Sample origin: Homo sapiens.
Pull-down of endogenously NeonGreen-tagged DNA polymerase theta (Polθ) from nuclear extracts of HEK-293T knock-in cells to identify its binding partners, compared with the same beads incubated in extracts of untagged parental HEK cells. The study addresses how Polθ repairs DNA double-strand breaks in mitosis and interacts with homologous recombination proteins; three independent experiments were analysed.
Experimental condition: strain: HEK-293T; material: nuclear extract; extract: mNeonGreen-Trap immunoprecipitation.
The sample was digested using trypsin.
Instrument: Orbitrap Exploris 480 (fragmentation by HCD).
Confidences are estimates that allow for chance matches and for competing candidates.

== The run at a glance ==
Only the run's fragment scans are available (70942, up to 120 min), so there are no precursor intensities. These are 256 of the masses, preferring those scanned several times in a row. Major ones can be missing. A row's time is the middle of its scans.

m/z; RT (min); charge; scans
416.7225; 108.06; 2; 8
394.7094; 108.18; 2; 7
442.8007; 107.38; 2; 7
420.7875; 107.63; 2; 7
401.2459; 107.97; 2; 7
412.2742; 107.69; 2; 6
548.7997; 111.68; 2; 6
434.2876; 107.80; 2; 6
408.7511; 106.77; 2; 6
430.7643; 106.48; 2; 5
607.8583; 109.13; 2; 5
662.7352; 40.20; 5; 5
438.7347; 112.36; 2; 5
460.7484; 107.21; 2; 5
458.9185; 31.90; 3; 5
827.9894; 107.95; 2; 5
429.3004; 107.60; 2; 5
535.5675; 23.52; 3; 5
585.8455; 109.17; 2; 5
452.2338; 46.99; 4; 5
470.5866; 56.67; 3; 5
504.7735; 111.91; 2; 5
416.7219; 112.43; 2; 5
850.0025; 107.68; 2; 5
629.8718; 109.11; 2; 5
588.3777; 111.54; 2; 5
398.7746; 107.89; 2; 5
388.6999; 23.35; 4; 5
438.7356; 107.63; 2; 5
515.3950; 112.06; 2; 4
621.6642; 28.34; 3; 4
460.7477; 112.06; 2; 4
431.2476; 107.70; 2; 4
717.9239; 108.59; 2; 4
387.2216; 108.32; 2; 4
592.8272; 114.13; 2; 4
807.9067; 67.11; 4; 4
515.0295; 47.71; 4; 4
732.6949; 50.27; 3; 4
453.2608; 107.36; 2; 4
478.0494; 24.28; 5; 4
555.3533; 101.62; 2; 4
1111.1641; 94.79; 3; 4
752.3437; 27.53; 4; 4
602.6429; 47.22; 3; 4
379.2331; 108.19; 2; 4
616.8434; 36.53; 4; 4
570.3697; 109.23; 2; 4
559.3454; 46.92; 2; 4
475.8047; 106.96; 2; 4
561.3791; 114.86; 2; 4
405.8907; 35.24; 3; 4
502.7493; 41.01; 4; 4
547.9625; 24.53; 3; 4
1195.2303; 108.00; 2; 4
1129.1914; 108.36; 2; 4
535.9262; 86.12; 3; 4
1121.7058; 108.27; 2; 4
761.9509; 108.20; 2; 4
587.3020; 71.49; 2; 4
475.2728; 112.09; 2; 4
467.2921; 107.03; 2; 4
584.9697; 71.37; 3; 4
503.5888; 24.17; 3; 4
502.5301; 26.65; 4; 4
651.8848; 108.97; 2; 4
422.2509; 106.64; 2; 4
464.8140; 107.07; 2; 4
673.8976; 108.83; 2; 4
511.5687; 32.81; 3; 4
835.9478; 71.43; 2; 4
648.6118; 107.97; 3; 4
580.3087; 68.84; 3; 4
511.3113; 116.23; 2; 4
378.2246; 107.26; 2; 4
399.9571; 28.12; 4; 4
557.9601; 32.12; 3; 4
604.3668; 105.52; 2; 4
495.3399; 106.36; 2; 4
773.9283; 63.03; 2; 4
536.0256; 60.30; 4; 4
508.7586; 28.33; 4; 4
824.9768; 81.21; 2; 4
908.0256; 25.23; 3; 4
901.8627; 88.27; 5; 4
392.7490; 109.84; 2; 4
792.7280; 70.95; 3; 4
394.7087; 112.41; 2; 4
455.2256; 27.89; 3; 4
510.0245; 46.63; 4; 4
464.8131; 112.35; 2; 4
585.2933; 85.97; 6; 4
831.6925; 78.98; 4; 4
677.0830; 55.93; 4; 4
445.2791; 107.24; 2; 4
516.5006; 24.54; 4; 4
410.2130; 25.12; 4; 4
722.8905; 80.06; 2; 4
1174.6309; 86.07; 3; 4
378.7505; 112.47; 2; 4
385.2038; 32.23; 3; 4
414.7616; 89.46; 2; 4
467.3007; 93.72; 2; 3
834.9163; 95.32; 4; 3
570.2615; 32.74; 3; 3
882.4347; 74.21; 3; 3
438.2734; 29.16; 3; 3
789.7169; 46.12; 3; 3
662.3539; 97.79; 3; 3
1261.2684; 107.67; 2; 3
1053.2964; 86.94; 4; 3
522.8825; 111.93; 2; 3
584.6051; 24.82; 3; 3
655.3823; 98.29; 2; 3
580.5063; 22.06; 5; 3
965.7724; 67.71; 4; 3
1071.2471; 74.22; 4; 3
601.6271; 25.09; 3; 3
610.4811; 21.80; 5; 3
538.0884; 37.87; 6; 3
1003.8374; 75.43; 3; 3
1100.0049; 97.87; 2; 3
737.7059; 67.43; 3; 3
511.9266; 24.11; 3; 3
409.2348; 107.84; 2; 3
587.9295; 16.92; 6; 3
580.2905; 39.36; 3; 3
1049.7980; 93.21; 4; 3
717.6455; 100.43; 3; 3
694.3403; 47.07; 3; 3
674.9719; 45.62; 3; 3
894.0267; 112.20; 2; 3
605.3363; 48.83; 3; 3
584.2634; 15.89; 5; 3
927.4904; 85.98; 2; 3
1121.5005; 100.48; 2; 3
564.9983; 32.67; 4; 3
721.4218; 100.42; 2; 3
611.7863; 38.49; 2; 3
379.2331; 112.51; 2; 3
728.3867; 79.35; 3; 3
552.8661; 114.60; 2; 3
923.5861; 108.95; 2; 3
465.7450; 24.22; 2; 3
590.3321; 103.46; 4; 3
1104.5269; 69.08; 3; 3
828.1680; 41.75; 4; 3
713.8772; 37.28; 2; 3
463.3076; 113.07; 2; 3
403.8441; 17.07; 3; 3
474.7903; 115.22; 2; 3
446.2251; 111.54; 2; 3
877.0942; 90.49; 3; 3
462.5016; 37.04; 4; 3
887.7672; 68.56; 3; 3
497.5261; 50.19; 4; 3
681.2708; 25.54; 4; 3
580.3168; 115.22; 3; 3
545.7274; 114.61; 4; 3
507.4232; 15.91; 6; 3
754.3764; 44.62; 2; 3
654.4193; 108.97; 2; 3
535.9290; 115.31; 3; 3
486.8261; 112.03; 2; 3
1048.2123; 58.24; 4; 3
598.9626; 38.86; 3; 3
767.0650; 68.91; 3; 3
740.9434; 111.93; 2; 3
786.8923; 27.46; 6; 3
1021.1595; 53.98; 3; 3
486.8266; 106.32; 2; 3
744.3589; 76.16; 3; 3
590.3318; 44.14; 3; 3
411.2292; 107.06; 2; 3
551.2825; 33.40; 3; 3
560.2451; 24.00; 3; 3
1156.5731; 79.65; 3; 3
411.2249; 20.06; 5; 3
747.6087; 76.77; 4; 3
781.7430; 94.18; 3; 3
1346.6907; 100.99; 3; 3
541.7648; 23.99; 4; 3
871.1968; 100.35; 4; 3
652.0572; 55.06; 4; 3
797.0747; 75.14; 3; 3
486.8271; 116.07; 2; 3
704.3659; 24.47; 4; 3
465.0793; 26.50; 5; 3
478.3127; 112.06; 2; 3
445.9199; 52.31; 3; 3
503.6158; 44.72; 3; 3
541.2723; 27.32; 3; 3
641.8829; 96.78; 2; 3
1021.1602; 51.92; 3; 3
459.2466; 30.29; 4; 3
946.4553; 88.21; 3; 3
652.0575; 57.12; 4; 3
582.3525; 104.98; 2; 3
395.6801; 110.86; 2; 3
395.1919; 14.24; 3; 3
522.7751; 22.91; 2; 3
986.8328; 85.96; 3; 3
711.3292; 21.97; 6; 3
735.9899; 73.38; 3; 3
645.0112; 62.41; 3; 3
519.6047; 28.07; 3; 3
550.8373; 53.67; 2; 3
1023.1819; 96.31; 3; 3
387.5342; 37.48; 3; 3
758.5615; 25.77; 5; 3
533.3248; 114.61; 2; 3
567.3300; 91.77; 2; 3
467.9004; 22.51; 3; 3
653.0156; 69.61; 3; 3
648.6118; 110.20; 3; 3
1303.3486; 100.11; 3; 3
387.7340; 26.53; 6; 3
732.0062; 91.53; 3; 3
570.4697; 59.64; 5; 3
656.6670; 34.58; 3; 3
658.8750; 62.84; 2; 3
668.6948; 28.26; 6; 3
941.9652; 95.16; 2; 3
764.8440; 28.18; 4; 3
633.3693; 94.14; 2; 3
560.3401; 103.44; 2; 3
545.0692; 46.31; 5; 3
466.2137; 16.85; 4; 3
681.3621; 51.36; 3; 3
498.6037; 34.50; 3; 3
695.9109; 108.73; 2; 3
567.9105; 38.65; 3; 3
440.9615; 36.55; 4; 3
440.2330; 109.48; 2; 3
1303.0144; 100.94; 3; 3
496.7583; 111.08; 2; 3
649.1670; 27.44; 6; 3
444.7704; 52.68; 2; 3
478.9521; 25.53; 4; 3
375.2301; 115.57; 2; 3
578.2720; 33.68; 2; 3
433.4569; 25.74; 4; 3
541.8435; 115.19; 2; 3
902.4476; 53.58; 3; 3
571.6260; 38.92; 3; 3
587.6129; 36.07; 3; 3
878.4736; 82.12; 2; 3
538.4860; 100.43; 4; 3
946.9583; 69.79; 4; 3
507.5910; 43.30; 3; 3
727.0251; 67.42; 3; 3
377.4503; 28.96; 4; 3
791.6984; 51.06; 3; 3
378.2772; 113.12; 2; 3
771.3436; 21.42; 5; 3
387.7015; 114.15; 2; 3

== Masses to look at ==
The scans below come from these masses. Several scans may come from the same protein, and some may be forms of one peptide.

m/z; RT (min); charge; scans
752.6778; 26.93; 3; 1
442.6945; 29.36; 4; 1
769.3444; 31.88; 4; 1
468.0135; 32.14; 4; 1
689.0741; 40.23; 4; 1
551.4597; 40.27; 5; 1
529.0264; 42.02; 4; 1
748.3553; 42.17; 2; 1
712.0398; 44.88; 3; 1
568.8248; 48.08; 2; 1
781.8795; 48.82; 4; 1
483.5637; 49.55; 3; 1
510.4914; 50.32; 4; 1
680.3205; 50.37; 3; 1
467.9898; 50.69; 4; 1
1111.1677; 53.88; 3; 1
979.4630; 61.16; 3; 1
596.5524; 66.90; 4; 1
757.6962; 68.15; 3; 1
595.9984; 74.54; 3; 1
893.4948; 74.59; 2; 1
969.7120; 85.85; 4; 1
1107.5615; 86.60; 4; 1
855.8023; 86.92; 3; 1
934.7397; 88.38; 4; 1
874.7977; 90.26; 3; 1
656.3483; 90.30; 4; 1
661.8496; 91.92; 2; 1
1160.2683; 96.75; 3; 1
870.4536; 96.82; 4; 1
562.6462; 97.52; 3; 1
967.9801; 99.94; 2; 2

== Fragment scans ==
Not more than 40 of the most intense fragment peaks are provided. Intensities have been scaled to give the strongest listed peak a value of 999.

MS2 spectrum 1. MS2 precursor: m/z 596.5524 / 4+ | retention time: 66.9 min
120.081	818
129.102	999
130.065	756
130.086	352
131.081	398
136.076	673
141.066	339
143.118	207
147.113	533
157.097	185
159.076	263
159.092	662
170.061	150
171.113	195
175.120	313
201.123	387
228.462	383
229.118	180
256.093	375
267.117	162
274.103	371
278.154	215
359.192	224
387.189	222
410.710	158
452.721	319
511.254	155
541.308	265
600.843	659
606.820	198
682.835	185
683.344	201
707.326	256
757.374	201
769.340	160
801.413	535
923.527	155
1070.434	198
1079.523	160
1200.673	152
Ion assignments:
y1-H2O+ 129.102
W immonium 159.092
y11++ 600.843
y1+ 147.113
int(SGE-H2O) 256.093
int(SGE) 274.103
y1-NH3+ 130.086
y2+ 278.154
a2+ 143.118
y21+++ 757.374
b2+ 171.113
y11+ 1200.673
Peptide call: LGGEAHSMVWDPSGERLAVLMK
Certainty: low, 60%

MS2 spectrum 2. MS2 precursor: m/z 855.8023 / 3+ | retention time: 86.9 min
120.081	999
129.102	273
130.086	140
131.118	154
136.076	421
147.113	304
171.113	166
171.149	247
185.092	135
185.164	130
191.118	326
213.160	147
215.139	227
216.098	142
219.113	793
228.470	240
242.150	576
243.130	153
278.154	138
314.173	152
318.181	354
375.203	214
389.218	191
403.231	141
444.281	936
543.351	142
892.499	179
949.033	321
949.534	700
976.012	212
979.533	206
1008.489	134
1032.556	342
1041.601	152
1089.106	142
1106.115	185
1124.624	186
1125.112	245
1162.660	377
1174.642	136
Ion assignments:
F immonium 120.081
y4+ 444.281
b2+ 219.113
int(AVA) 242.150
Y immonium 136.076
b3+ 318.181
y19++ 1032.556
a2+ 191.118
y1+ 147.113
y1-H2O+ 129.102
int(TI) 215.139
y18++ 976.012
b4+ 389.218
y21++ 1124.624
int(AV) 171.113
int(IV) 213.160
y5+ 543.351
y1-NH3+ 130.086
int(PS) 185.092
int(IV-CO) 185.164
Peptide call: FAVALLDDSVRVYNASSTIVPSLK
Certainty: high, 90%

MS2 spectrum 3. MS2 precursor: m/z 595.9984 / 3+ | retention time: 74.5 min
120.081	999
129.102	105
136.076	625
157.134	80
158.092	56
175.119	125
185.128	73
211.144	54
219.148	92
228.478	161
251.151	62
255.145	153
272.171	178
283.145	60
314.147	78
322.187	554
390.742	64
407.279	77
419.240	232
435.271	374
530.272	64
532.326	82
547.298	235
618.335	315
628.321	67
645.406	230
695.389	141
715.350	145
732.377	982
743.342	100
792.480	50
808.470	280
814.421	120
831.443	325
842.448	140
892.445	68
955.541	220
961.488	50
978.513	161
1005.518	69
Ion assignments:
F immonium 120.081
y6+ 732.377
Y immonium 136.076
b3+ 322.187
b4+ 435.271
y7+ 831.443
y5+ 618.335
b7+ 808.470
y4+ 547.298
y3+ 419.240
b6+ 645.406
b8+ 955.541
y2+ 272.171
y8+ 978.513
y2-NH3+ 255.145
y6-NH3+ 715.350
y1+ 175.119
y7-NH3+ 814.421
b5+ 532.326
a2+ 157.134
int(NAQ) 314.147
b2+ 185.128
y4-NH3+ 530.272
int(HI) 251.151
y1-NH3+ 158.092
int(IP) 211.144
y8-NH3+ 961.488
Peptide call: IAHIPLYFVNAQFPR
Certainty: very high, 99%

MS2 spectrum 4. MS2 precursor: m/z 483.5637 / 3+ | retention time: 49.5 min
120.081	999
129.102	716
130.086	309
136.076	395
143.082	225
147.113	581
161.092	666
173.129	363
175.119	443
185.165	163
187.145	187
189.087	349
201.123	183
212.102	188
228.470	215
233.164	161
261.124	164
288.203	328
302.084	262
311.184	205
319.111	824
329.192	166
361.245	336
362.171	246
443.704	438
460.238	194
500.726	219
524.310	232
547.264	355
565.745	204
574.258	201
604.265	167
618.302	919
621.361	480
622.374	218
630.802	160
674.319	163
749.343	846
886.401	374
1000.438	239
Ion assignments:
F immonium 120.081
y6+ 618.302
y7+ 749.343
a2+ 161.092
y1+ 175.119
y8++ 443.704
y8+ 886.401
int(SL-CO) 173.129
y5+ 547.264
b2+ 189.087
y9+ 1000.438
y9++ 500.726
y3-H2O+ 311.184
y10-NH3++ 565.745
y10++ 574.258
y4+ 460.238
int(SL) 201.123
y3+ 329.192
y12++ 674.319
y11++ 630.802
Peptide call: TSLFNHMASMGPR
Certainty: very high, 99%

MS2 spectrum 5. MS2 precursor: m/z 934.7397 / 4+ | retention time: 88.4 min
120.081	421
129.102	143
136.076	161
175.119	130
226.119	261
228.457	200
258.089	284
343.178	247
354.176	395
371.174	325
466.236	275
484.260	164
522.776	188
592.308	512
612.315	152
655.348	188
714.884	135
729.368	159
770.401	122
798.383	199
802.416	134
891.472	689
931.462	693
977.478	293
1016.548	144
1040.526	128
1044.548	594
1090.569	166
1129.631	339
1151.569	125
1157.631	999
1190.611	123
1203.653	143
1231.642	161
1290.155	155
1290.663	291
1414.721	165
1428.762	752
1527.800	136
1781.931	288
Ion assignments:
b10+ 1157.631
y12+ 1428.762
b8+ 931.462
y16++ 891.472
b9+ 1044.548
y5+ 592.308
F immonium 120.081
int(QPQ) 354.176
a10+ 1129.631
int(LPCG) 371.174
y8+ 977.478
y24++ M+1 1290.663
y16+ 1781.931
int(PCG) 258.089
b8++ 466.236
int(QP) 226.119
b6+ 655.348
b9++ 522.776
y9+ 1090.569
b13+ 1414.721
int(PCGII) 484.260
y6+ 729.368
y24++ 1290.155
int(PCGIIQ) 612.315
a9+ 1016.548
y1-H2O+ 129.102
y10+ 1203.653
b14+ 1527.800
y12++ 714.884
b7+ 802.416
y13-NH3++ 770.401
Peptide call: TRNSPVFELLPCGIIQGEPGAQPQLITFHPSFNK
Certainty: high, 90%

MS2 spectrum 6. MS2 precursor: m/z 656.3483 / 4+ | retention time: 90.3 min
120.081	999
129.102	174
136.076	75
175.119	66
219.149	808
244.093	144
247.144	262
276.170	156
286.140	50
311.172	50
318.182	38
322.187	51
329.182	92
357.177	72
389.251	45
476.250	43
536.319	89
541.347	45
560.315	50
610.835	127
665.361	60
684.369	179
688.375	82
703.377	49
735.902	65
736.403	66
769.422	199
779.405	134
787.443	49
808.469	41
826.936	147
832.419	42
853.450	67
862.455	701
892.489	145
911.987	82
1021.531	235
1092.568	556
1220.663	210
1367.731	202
Compared with scan 3, the neutral mass is about 836.39 Da heavier. Recurring here: scan 3's b3+, b7+ and y1+.
Ion assignments:
F immonium 120.081
b12+ 1367.731
b12++ 684.369
Y immonium 136.076
y1+ 175.119
y13-H3PO4++ M+1 736.403
y13-H3PO4++ 735.902
b3+ 322.187
y5+ 541.347
b7+ 808.469
Peptide call: IAHIPLYFVNAQFPRFS(ph)PVLGR
Certainty: low, 55%

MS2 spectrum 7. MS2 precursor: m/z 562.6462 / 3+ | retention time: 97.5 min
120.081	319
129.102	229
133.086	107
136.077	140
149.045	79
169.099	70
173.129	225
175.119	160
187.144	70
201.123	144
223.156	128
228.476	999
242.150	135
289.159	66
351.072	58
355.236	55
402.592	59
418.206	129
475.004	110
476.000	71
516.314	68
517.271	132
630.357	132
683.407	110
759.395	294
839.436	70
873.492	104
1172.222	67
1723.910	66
Ion assignments:
y6+ 759.395
y1+ 175.119
b2+ 242.150
y5+ 630.357
y4+ 517.271
y3+ 418.206
b6+ 683.407
y2+ 289.159
b3+ 355.236
Peptide call: IQIVTQMLELVENR
Certainty: very high, 99%

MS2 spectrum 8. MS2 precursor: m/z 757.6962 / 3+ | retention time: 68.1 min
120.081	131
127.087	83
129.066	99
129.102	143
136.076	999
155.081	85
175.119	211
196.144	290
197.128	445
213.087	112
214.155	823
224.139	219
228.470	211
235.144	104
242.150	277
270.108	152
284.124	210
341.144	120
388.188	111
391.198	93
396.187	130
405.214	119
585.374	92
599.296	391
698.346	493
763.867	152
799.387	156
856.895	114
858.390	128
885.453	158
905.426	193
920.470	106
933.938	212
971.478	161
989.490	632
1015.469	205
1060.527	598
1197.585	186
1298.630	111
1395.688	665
Ion assignments:
Y immonium 136.076
a2+ 214.155
y13+ 1395.688
y13++ 698.346
y11-H2O++ 599.296
b2+ 242.150
b2-H2O+ 224.139
y18++ 933.938
y1+ 175.119
int(PDA) 284.124
y19++ 1015.469
y17++ 905.426
y11-H2O+ 1197.585
y15++ 799.387
int(GPD) 270.108
y14++ 763.867
b8-H2O+ 858.390
int(GPDA) 341.144
b3+ 405.214
y16++ 856.895
int(PD) 213.087
b3-NH3+ 388.188
y12+ 1298.630
y5+ 585.374
int(GP) 155.081
int(GP-CO) 127.087
Peptide call: QLYGPDAMPT(-h2o)H(ox)ACCLSPSLIR
Certainty: very low, 20%
Close rivals: QLYGPDAMP(ox)T(-h2o)HACCLSPSLIR (very low, 15%); QLYGPDAMPT(-h2o)HACCLSP(ox)SLIR (very low, 5%)
Localization is not certain.

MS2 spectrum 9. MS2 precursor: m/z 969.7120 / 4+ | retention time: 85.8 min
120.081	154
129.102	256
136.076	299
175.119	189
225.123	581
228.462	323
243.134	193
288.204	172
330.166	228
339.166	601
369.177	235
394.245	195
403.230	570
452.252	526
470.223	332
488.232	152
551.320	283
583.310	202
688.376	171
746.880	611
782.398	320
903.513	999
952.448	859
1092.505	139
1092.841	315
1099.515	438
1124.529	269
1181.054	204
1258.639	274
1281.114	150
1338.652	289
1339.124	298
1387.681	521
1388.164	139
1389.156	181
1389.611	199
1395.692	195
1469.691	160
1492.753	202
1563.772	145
Ion assignments:
y9+ 952.448
y14++ 746.880
b2-H2O+ 225.123
y10+ 1099.515
b5-H2O+ 470.223
y15++ 782.398
y30+++ M+1 1092.841
Y immonium 136.076
y21++ 1124.529
b4-H2O+ 369.177
b3+ 330.166
y22++ 1181.054
y14+ 1492.753
b6-H2O+ 583.310
y13+ 1395.692
int(PPAK) 394.245
b2+ 243.134
y1+ 175.119
b26++ 1389.156
y27++ 1469.691
F immonium 120.081
b5+ 488.232
y24++ 1281.114
y15+ 1563.772
y30+++ 1092.505
y26++ 1388.164
Peptide call: (ac)-SISGTLSSYYVDSIISHESEDAPPAKFPSGQYASSR
Certainty: high, 90%

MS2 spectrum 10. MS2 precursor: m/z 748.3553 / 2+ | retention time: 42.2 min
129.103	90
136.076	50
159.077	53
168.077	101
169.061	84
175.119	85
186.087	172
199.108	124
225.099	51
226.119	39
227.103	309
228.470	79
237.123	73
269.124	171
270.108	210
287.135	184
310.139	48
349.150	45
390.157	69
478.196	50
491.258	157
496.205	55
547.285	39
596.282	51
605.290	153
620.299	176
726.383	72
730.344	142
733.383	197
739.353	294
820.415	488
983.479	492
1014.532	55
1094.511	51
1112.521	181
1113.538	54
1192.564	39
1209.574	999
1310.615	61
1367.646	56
Ion assignments:
y11+ 1209.574
y9+ 983.479
y8+ 820.415
int(PE) 227.103
precursor-H2O++ 739.353
b3-NH3+ 270.108
y7+ 733.383
b3+ 287.135
y10+ 1112.521
y6+ 620.299
b2+ 186.087
b3-H2O+ 269.124
y5+ 491.258
y11++ 605.290
int(TP) 199.108
b2-H2O+ 168.077
y1+ 175.119
b2-NH3+ 169.061
y12+ 1310.615
y13+ 1367.646
b5-NH3+ 496.205
int(GT) 159.077
y11-H2O++ 596.282
y10-H2O+ 1094.511
Y immonium 136.076
Peptide call: QGTPEYSLETSAGR
Certainty: very high, 99%

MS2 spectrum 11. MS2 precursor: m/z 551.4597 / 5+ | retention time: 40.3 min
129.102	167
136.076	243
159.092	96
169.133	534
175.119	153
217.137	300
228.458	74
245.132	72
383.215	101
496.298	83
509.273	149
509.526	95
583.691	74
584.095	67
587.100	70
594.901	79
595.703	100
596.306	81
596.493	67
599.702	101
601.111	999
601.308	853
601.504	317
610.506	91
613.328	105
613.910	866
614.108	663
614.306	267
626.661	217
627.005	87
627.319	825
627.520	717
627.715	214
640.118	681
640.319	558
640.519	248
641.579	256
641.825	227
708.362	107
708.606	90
Ion assignments:
y1+ 175.119
y3+ 383.215
W immonium 159.092
y4+ 496.298
Peptide call: ICEGSEDKERPDQTNPSANWLHAR
Certainty: low, 60%

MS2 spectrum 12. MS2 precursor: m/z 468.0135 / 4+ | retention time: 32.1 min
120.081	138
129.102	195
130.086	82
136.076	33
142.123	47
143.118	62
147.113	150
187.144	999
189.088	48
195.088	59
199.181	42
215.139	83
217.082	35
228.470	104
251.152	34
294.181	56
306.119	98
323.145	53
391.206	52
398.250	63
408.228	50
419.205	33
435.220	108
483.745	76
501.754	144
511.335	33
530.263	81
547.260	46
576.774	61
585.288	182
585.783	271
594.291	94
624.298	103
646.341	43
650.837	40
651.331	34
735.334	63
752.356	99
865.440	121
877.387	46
Ion assignments:
y1-H2O+ 129.102
y1+ 147.113
F immonium 120.081
y1-NH3+ 130.086
b3+ 398.250
b4+ 511.335
Peptide call: RQIILSHFEDKQVQK
Certainty: low, 60%

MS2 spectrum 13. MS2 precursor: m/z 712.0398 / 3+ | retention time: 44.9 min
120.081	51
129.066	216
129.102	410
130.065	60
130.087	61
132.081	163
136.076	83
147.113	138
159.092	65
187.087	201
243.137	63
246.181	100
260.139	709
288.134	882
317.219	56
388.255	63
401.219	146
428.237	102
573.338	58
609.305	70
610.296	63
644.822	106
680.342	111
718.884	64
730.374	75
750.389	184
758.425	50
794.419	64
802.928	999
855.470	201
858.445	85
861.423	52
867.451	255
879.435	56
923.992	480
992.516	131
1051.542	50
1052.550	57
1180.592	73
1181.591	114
Ion assignments:
y17++ 802.928
b2+ 288.134
a2+ 260.139
y19++ 923.992
y1-H2O+ 129.102
y18++ 867.451
y9+ 855.470
b3+ 401.219
y1+ 147.113
b6-H2O+ 680.342
y9++ 428.237
y2+ 246.181
y18-H2O++ 858.445
b5-H2O+ 609.305
W immonium 159.092
y15++ 718.884
y17-NH3++ 794.419
y4+ 388.255
y1-NH3+ 130.087
y6+ 573.338
y3+ 317.219
Peptide call: TWLEPAPRGEAAPGQGQAAVK
Certainty: very high, 99%

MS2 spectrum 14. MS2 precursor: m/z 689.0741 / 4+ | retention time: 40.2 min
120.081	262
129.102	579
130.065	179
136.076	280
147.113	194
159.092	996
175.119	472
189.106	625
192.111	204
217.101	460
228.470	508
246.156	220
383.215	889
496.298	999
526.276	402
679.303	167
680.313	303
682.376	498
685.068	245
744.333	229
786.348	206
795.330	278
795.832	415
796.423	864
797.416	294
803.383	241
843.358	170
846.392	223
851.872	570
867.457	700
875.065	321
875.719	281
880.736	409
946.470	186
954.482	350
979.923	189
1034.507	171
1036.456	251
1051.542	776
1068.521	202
Ion assignments:
y4+ 496.298
W immonium 159.092
y3+ 383.215
y6+ 796.423
y9+ 1051.542
y7+ 867.457
a2+ 189.106
b15++ 851.872
y5+ 682.376
y1+ 175.119
b2+ 217.101
y23+++ 880.736
y9++ 526.276
y8+ 954.482
b19++ 1036.456
y21+++ 803.383
b13++ 744.333
y22+++ 846.392
y2+ 246.156
b14-NH3++ 786.348
y3++ 192.111
y16++ 946.470
y9-NH3+ 1034.507
b15-NH3++ 843.358
Peptide call: ICEGSEDKERPDQTNPSANWLHAR
Certainty: very high, 99%

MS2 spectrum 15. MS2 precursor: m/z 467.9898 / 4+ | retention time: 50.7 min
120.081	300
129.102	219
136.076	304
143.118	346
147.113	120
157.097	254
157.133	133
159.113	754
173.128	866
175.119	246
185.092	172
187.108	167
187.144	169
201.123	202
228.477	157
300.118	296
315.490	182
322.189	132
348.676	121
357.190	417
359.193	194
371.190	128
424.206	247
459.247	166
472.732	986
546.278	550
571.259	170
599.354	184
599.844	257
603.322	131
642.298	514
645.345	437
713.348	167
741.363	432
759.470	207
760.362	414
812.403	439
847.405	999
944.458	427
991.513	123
Ion assignments:
y7+ 847.405
y8++ 472.732
int(VS-CO) 159.113
y4+ 546.278
b6+ 642.298
b8+ 812.403
y5+ 645.345
b7+ 741.363
y8+ 944.458
a2+ 143.118
Y immonium 136.076
F immonium 120.081
int(PSD) 300.118
int(VG) 157.097
y7++ 424.206
y1+ 175.119
int(VG-CO) 129.102
y8+++ 315.490
int(PS) 185.092
int(VS) 187.108
y3+ 459.247
y2+ 322.189
b7++ 371.190
Peptide call: AVGHYNVAIPSDVSHFR
Certainty: very high, 99%

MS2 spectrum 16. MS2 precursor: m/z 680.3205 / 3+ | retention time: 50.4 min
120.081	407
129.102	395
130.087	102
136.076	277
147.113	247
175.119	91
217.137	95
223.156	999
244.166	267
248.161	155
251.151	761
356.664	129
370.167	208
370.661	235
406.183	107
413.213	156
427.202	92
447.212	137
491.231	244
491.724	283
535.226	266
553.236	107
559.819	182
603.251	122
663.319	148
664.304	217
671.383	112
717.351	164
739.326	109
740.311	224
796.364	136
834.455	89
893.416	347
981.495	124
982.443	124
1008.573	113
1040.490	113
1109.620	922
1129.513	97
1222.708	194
Ion assignments:
F immonium 120.081
y1-H2O+ 129.102
y8+ 893.416
b9-NH3++ 491.724
y2+ 244.166
y1+ 147.113
b5+ 491.231
b7-NH3++ 370.661
b7-NH3+ 740.311
b7-H2O++ 370.167
y8++ 447.212
y7+ 796.364
b9-NH3+ 982.443
b6-NH3+ 603.251
y9+ 1040.490
b7-H2O+ 739.326
y1-NH3+ 130.087
b10-NH3+ 1129.513
b8-NH3++ 427.202
Peptide call: QPGHAEHLEFPSCSFQPK
Certainty: high, 90%

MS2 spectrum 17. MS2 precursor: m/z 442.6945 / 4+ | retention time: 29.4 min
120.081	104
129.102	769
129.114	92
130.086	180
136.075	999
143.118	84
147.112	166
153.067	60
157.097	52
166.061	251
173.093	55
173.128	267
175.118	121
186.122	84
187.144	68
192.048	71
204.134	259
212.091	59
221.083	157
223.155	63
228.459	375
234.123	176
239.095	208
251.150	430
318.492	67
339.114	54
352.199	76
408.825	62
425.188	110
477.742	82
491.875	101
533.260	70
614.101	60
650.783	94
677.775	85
Ion assignments: -
Peptide call: none found

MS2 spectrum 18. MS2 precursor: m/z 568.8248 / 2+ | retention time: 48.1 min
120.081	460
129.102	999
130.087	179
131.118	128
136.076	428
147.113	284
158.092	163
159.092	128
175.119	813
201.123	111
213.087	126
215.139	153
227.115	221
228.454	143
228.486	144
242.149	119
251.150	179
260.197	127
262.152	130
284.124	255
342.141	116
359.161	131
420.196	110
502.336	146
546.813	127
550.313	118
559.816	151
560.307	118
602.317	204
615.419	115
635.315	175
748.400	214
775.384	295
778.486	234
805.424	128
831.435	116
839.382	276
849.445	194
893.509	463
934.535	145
Ion assignments:
y1+ 175.119
y7+ 893.509
Y immonium 136.076
y6+ 778.486
b2-NH3+ 227.115
b6+ 748.400
b7+ 849.445
b5+ 635.315
y1-NH3+ 158.092
int(LT) 215.139
precursor-H2O++ 559.816
y4+ 502.336
precursor-NH3++ 560.307
b3-NH3+ 342.141
b7-H2O+ 831.435
y5+ 615.419
Peptide call: SRDYLLTLR
Certainty: very high, 99%

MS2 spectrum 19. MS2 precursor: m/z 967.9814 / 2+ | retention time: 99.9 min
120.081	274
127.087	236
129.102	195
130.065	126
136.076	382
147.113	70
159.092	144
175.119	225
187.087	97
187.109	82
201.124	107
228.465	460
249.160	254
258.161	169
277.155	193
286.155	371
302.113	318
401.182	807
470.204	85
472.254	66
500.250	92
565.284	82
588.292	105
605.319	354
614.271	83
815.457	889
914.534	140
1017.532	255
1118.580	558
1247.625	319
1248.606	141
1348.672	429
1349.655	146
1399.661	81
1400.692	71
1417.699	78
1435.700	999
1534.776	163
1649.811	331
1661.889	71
Ion assignments:
y12+ 1435.700
y6+ 815.457
b3+ 401.182
y9+ 1118.580
y11+ 1348.672
b2+ 286.155
y4+ 605.319
y14+ 1649.811
y10+ 1247.625
int(WD) 302.113
F immonium 120.081
y8+ 1017.532
y1+ 175.119
a2+ 258.161
y13+ 1534.776
W immonium 159.092
y4-NH3+ 588.292
b4+ 500.250
int(VS) 187.109
y12-H2O+ 1417.699
a4+ 472.254
Peptide call: VWDVSTETCVPLPWFR
Certainty: very high, 99%

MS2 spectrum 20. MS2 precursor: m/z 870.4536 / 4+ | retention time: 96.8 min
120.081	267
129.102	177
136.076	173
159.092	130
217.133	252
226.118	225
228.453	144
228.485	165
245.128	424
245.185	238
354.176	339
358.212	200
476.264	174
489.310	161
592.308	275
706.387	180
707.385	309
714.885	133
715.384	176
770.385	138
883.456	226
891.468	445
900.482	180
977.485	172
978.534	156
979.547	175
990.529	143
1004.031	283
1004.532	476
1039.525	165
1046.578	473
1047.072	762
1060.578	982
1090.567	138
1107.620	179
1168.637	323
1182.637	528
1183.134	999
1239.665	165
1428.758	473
Relative to scan 5, the neutral mass is about 257.14 Da lighter. The peaks in common include scan 5's y5+, y8+, y9+, y12+, y12++ and y16++. Shifted by that mass: scan 5's b10+ to 900.482 (b8+ here).
Ion assignments:
y12+ 1428.758
y16++ 891.468
int(QPQ) 354.176
y5+ 592.308
F immonium 120.081
b8-NH3+ 883.456
int(PGA) 226.118
b8+ 900.482
y1-H2O+ 129.102
y12++ M+1 715.384
y8+ 977.485
y19-H2O++ 1039.525
y9+ 1090.567
y12++ 714.885
Peptide call: NSPVFELLPCGIIQGEPGAQPQLITFHPSFNK
Certainty: low, 60%

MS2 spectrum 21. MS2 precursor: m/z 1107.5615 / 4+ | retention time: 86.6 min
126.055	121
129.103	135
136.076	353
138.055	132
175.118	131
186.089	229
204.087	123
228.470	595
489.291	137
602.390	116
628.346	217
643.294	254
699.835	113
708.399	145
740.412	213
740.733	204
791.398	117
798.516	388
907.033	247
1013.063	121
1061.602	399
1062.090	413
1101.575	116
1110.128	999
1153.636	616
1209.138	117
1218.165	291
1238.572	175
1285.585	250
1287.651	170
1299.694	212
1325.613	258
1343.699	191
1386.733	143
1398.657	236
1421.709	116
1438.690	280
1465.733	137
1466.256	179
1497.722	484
Ion assignments:
y19++ 1110.128
y20++ 1153.636
b13+ 1497.722
y18++ 1061.602
y7+ 798.516
Y immonium 136.076
y21++ 1218.165
b11++ 643.294
b11+ 1285.585
y15++ 907.033
b12+ 1398.657
b2+ 186.089
y19+++ 740.412
y22++ 1299.694
y24++ 1386.733
y26++ 1465.733
y1-H2O+ 129.103
y17++ 1013.063
b7+ 791.398
y21-H2O++ 1209.138
y5+ 602.390
b12++ 699.835
Peptide call: GQVTLYEHNNELVTGSSYESPPPDFRGQWINLPVLQLTK
Certainty: high, 90%

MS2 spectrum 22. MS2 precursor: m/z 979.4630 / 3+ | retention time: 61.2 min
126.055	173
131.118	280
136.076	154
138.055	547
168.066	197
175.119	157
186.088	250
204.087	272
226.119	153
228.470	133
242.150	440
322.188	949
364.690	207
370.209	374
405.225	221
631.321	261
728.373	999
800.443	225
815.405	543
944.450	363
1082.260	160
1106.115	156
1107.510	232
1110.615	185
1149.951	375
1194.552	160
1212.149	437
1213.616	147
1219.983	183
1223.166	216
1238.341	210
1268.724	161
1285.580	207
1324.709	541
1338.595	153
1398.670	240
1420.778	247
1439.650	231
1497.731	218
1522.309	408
Against scan 21, the neutral mass is about 1490.85 Da lighter. Recurring here: scan 21's b2+, b11+, b12+ and b13+.
Ion assignments:
y6+ 728.373
y2+ 322.188
y7+ 815.405
y8+ 944.450
y5+ 631.321
b2+ 186.088
b12+ 1398.670
y9+ 1107.510
y13+ 1439.650
b13+ 1497.731
b11+ 1285.580
y6++ 364.690
y10+ 1194.552
y1+ 175.119
Y immonium 136.076
y12+ 1338.595
Peptide call: GQVTLYEHNNELVTGSSYESPPPDFR
Certainty: very high, 99%

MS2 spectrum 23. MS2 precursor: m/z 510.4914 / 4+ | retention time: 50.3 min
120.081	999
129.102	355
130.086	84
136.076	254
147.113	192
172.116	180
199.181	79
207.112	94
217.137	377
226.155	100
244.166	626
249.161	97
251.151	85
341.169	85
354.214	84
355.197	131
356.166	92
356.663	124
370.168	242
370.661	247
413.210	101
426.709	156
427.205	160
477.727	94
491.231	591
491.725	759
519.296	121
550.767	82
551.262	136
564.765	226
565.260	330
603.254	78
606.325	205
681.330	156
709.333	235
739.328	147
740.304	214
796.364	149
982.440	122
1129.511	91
Same neutral mass as scan 16, at another charge and at about the same time. The peaks in common include that scan's b5+, y1+, y2+ and y7+.
Ion assignments:
F immonium 120.081
b9-NH3++ 491.725
y2+ 244.166
b5+ 491.231
y1-H2O+ 129.102
b10-NH3++ 565.260
b7-NH3++ 370.661
b7-H2O++ 370.168
y6+ 709.333
b10-H2O++ 564.765
b7-NH3+ 740.304
y5+ 606.325
y1+ 147.113
b8-NH3++ 427.205
b8-H2O++ 426.709
y7+ 796.364
b7-H2O+ 739.328
y3-NH3+ 355.197
b9-NH3+ 982.440
y4+ 519.296
y2-H2O+ 226.155
b10-NH3+ 1129.511
int(HL) 251.151
y1-NH3+ 130.086
y3-H2O+ 354.214
b6-NH3+ 603.254
Peptide call: QPGHAEHLEFPSCSFQPK
Certainty: high, 90%

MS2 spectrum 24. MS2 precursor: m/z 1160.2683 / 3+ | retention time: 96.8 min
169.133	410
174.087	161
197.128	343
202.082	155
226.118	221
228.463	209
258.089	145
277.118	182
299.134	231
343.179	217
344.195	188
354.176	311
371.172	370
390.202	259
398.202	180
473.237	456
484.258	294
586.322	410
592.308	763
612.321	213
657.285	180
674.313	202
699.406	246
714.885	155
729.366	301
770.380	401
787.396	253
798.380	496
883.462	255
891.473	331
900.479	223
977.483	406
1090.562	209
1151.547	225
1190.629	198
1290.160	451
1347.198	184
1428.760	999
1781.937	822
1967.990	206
Against scan 5, this peptide measures about 257.15 Da lighter. The peaks in common include scan 5's y6+, y8+, y9+, y12+, y12++, y16+, y16++ and y24++. Shifted by that mass: that scan's b6+ to 398.202 (b4+ here), b8+ to 674.313 (b6+ here), b9+ to 787.396 (b7+ here), b10+ to 900.479 (b8+ here).
Ion assignments:
y12+ 1428.760
y16+ 1781.937
y5+ 592.308
int(PVFE) 473.237
y24++ 1290.160
int(PVFEL) 586.322
int(PV-CO) 169.133
y8+ 977.483
int(LPCG) 371.172
int(PV) 197.128
y16++ 891.473
int(QPQ) 354.176
y6+ 729.366
int(PCGII) 484.258
int(FEL) 390.202
b8-NH3+ 883.462
b7+ 787.396
int(PVFELL) 699.406
b3+ 299.134
b8+ 900.479
int(QP) 226.118
y9+ 1090.562
y18+ 1967.990
b6+ 674.313
int(PVF) 344.195
int(FE) 277.118
b4+ 398.202
b6-NH3+ 657.285
a2+ 174.087
b2+ 202.082
y12++ 714.885
int(PCG) 258.089
Peptide call: NSPVFELLPCGIIQGEPGAQPQLITFHPSFNK
Certainty: high, 90%

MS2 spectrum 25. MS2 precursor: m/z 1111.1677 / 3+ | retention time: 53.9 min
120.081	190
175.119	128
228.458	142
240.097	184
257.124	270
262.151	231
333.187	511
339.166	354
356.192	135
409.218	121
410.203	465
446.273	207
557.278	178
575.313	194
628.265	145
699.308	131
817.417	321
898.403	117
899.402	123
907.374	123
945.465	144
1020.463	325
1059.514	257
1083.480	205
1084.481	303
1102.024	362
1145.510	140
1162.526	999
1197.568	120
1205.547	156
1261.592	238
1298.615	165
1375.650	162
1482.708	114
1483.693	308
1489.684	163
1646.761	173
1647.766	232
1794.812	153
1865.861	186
Ion assignments:
y10+ 1162.526
y3+ 333.187
b9+ 1020.463
y7+ 817.417
y9+ 1059.514
y11+ 1261.592
y2+ 262.151
y4+ 446.273
y5+ 575.313
F immonium 120.081
y13+ 1489.684
y12+ 1375.650
b11+ 1205.547
y8+ 945.465
y10-NH3+ 1145.510
y1+ 175.119
b8+ 907.374
y7++ 409.218
Peptide call: KFDEGENSLGQNSFSTTNNVCNQNQEIASR
Certainty: very high, 99%
Likely interfering peptide: QQVAFYGQTLGQAQAHSQEQ (2+), giving b2+ 257.124, b3+ 356.192, y5+ 628.265, y6+ 699.308, y8+ 898.403, y10+ 1083.480

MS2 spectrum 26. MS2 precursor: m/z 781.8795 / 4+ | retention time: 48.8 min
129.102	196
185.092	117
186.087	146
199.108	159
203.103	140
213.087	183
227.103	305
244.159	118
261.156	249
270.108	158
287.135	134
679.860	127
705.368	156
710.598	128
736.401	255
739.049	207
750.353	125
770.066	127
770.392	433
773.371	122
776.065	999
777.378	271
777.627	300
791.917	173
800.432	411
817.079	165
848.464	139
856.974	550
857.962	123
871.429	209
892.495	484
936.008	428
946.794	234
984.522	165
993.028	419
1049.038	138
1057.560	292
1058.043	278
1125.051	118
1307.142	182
Ion assignments:
precursor-NH3++++ 777.627
precursor-H2O++++ 777.378
y2+ 261.156
y26+++ 946.794
y24+++ 871.429
y1-H2O+ 129.102
y23+++ 817.079
b3-NH3+ 270.108
b2+ 186.087
b3+ 287.135
y21++ 1125.051
Peptide call: QGTPEYSLETSAGREAVLSNQRPGYGDNK
Certainty: high, 90%

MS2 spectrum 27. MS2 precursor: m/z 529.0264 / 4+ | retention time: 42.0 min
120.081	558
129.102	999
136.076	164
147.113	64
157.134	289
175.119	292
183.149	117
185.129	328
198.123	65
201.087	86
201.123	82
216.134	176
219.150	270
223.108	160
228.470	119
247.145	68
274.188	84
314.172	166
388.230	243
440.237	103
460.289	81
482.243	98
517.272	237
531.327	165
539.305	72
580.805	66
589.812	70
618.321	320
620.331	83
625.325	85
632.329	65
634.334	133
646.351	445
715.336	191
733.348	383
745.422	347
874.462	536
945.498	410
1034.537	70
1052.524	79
Ion assignments:
F immonium 120.081
y6+ 733.348
y5+ 618.321
y1+ 175.119
y3+ 388.230
y4+ 517.272
y6-H2O+ 715.336
b2+ 216.134
b11++ 634.334
b11-H2O++ 625.325
y2+ 274.188
b10-H2O++ 589.812
int(PLFHH) 632.329
b2-H2O+ 198.123
Peptide call: SKPLFHHFTTAIDTENVR
Certainty: high, 90%
Likely interfering peptide: IAEVDASVVR (2+), giving b2+ 185.129, b3+ 314.172, y4+ 460.289, y5+ 531.327, y6+ 646.351, y7+ 745.422, y8+ 874.462, y9+ 945.498

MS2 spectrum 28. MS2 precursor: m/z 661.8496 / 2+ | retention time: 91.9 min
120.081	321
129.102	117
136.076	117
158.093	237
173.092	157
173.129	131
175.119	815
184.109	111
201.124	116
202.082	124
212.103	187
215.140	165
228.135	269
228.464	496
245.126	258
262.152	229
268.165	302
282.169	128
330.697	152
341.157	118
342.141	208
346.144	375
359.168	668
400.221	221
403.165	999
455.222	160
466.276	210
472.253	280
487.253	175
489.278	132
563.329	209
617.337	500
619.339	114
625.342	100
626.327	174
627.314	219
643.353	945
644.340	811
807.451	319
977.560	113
Ion assignments:
b4+ 403.165
y6-NH3+ 643.353
y1+ 175.119
b3+ 346.144
F immonium 120.081
y7+ 807.451
y1-NH3+ 158.093
y4+ 466.276
y5+ 563.329
y6++ 330.697
y9++ 489.278
int(SL-CO) 173.129
int(SL) 201.124
y9+ 977.560
Peptide call: (ac)-CSLGLFPPPPPR
Certainty: very high, 99%

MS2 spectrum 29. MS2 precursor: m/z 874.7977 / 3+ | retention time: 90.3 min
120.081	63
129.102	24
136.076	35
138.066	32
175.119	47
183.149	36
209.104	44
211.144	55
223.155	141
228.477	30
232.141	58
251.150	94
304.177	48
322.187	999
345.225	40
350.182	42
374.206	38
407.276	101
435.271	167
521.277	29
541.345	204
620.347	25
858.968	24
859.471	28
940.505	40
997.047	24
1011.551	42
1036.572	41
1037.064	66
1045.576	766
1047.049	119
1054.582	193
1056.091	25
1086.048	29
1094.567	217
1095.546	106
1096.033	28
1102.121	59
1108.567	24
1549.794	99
Against scan 3, this peptide measures about 836.40 Da heavier. The peaks in common include that scan's b3+, b4+ and y1+. Shifted by that mass: that scan's y2+ to 1108.567 (y9+ here).
Ion assignments:
b3+ 322.187
y18-H3PO4++ 1045.576
y18++ 1094.567
y5+ 541.345
b4+ 435.271
int(HI-CO) 223.155
a4+ 407.276
int(HI) 251.150
F immonium 120.081
y19-H3PO4++ 1102.121
y2+ 232.141
int(IP) 211.144
b3-H2O+ 304.177
y1+ 175.119
int(AH) 209.104
y3+ 345.225
y16-H3PO4++ 940.505
int(PLY) 374.206
int(IP-CO) 183.149
Y immonium 136.076
y18-NH3++ 1086.048
int(PLYF) 521.277
y15-H3PO4++ M+1 859.471
b11++ 620.347
y9+ 1108.567
y15-H3PO4++ 858.968
y17-H3PO4++ 997.047
Peptide call: IAHIPLYFVNAQFPRFS(ph)PVLGR
Certainty: high, 95%

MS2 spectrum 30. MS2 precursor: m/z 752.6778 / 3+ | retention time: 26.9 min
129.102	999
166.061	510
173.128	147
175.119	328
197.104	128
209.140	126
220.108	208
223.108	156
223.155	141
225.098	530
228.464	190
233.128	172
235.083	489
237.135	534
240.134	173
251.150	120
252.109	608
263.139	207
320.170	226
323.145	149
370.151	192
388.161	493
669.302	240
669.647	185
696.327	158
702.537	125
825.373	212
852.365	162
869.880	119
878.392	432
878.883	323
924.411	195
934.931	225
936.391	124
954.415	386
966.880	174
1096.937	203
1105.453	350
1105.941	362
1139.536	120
Ion assignments:
b3+ 388.161
y15++ 878.392
y7+ 954.415
y1+ 175.119
y16++ 934.931
y6+ 825.373
b3-H2O+ 370.151
y5+ 696.327
a2+ 223.108
y9+ 1139.536
y15-NH3++ 869.880
Peptide call: SYHITQSGENGKEETQYER
Certainty: high, 90%

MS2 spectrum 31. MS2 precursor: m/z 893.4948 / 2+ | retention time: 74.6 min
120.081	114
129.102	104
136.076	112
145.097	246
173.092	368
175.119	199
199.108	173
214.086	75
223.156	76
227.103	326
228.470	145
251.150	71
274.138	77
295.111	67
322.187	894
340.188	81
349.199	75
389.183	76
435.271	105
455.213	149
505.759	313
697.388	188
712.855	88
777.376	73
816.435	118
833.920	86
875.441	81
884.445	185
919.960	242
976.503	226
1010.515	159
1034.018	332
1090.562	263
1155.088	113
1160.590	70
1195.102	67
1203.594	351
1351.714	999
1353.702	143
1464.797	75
The same neutral mass as scan 3, at another charge and at about the same time. Recurring here: that scan's b3+, b4+ and y1+.
Ion assignments:
y11+ 1351.714
b3+ 322.187
y1+ 175.119
F immonium 120.081
Y immonium 136.076
b4+ 435.271
y12+ 1464.797
Peptide call: IAHIPLYFVNAQFPR
Certainty: low, 60%

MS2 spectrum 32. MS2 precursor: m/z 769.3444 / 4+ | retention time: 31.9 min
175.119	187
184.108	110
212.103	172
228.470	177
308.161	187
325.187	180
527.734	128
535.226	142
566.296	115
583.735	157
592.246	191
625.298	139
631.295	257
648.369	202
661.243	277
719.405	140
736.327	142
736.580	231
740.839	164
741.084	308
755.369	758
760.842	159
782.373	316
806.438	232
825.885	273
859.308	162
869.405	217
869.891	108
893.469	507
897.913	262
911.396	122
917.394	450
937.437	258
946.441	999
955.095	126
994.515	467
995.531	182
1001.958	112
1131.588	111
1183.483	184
Ion assignments:
y21++ 946.441
y9+ 893.469
y10+ 994.515
y17++ 782.373
y18++ 825.885
y20++ 897.913
y21-H2O++ 937.437
y21+++ 631.295
y8+ 806.438
y19++ 869.405
y6+ 648.369
b10++ 592.246
y1+ 175.119
b10+ 1183.483
b10-NH3++ 583.735
y7+ 719.405
b9++ 527.734
y11++ 566.296
y22-H2O++ 1001.958
y11+ 1131.588
Peptide call: TSYCRNP(ox)LCEPGSSGGSSGSHTSSASVTSVR
Certainty: very low, 35%

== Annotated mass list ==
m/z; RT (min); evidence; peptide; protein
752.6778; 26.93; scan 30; SYHITQSGENGKEETQYER; MBOAT2
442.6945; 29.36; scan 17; unlabelled; -
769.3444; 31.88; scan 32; TSYCRNP(ox)LCEPGSSGGSSGSHTSSASVTSVR (only a guess); TMEM39B, if the peptide is right
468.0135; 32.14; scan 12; RQIILSHFEDKQVQK (uncertain); WRN, if the peptide is right
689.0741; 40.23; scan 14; ICEGSEDKERPDQTNPSANWLHAR; HOXB9
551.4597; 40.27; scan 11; ICEGSEDKERPDQTNPSANWLHAR (uncertain); HOXB9, if the peptide is right
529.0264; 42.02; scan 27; SKPLFHHFTTAIDTENVR; GNA12
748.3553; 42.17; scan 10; QGTPEYSLETSAGR; HOXB9
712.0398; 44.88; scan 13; TWLEPAPRGEAAPGQGQAAVK; HOXB9
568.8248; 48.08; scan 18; SRDYLLTLR; TMEM39B
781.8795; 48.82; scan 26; QGTPEYSLETSAGREAVLSNQRPGYGDNK; HOXB9
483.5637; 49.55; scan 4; TSLFNHMASMGPR; TMEM39B
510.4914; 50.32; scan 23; QPGHAEHLEFPSCSFQPK; HOXB9
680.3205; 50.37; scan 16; QPGHAEHLEFPSCSFQPK; HOXB9
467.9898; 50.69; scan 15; AVGHYNVAIPSDVSHFR; TMEM39B
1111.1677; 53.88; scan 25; KFDEGENSLGQNSFSTTNNVCNQNQEIASR; MBOAT2
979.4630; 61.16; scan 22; GQVTLYEHNNELVTGSSYESPPPDFR; AAAS
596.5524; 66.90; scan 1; LGGEAHSMVWDPSGERLAVLMK (uncertain); AAAS, if the peptide is right
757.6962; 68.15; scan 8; QLYGPDAMPT(-h2o)H(ox)ACCLSPSLIR (only a guess); TMEM39B, if the peptide is right
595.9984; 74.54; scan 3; IAHIPLYFVNAQFPR; AAAS
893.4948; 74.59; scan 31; IAHIPLYFVNAQFPR (uncertain); AAAS, if the peptide is right
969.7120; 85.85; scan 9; (ac)-SISGTLSSYYVDSIISHESEDAPPAKFPSGQYASSR; HOXB9
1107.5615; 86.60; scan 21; GQVTLYEHNNELVTGSSYESPPPDFRGQWINLPVLQLTK; AAAS
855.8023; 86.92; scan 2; FAVALLDDSVRVYNASSTIVPSLK; AAAS
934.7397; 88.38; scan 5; TRNSPVFELLPCGIIQGEPGAQPQLITFHPSFNK; AAAS
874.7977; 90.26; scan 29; IAHIPLYFVNAQFPRFS(ph)PVLGR; AAAS
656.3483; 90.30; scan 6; IAHIPLYFVNAQFPRFS(ph)PVLGR (uncertain); AAAS, if the peptide is right
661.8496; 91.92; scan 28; (ac)-CSLGLFPPPPPR; AAAS
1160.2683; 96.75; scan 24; NSPVFELLPCGIIQGEPGAQPQLITFHPSFNK; AAAS
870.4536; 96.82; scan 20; NSPVFELLPCGIIQGEPGAQPQLITFHPSFNK (uncertain); AAAS, if the peptide is right
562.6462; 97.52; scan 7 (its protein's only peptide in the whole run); IQIVTQMLELVENR; ING2 (rests on one peptide)
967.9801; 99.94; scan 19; VWDVSTETCVPLPWFR; AAAS

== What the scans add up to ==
- Scans 2, 3, 5, 19, 21, 22, 24, 28 and 29: 9 peptides of Aladin (AAAS, Q9NRG9). These scans cover residues 2-52, 166-189, 271-286, 433-466 and 479-500 of its 546 residues. Scans 1, 6, 20 and 31 may belong here too.
- Scans 4, 15 and 18: 3 peptides of Transmembrane protein 39B (TMEM39B, Q9GZU3). These scans cover residues 214-226, 235-243 and 394-410 of its 492 residues. Scans 8 and 32 may belong here too.
- Scans 9, 10, 13, 14, 16, 23 and 26: 6 peptides of Homeobox protein Hox-B9 (HOXB9, P17482). These scans cover residues 2-55, 97-117 and 131-183 of its 250 residues. Scan 11 may belong here too.
- Scans 25 and 30: 2 peptides of Membrane-bound glycerophospholipid O-acyltransferase 2 (MBOAT2, Q6ZWT7). These scans cover residues 206-224 and 485-514 of its 520 residues.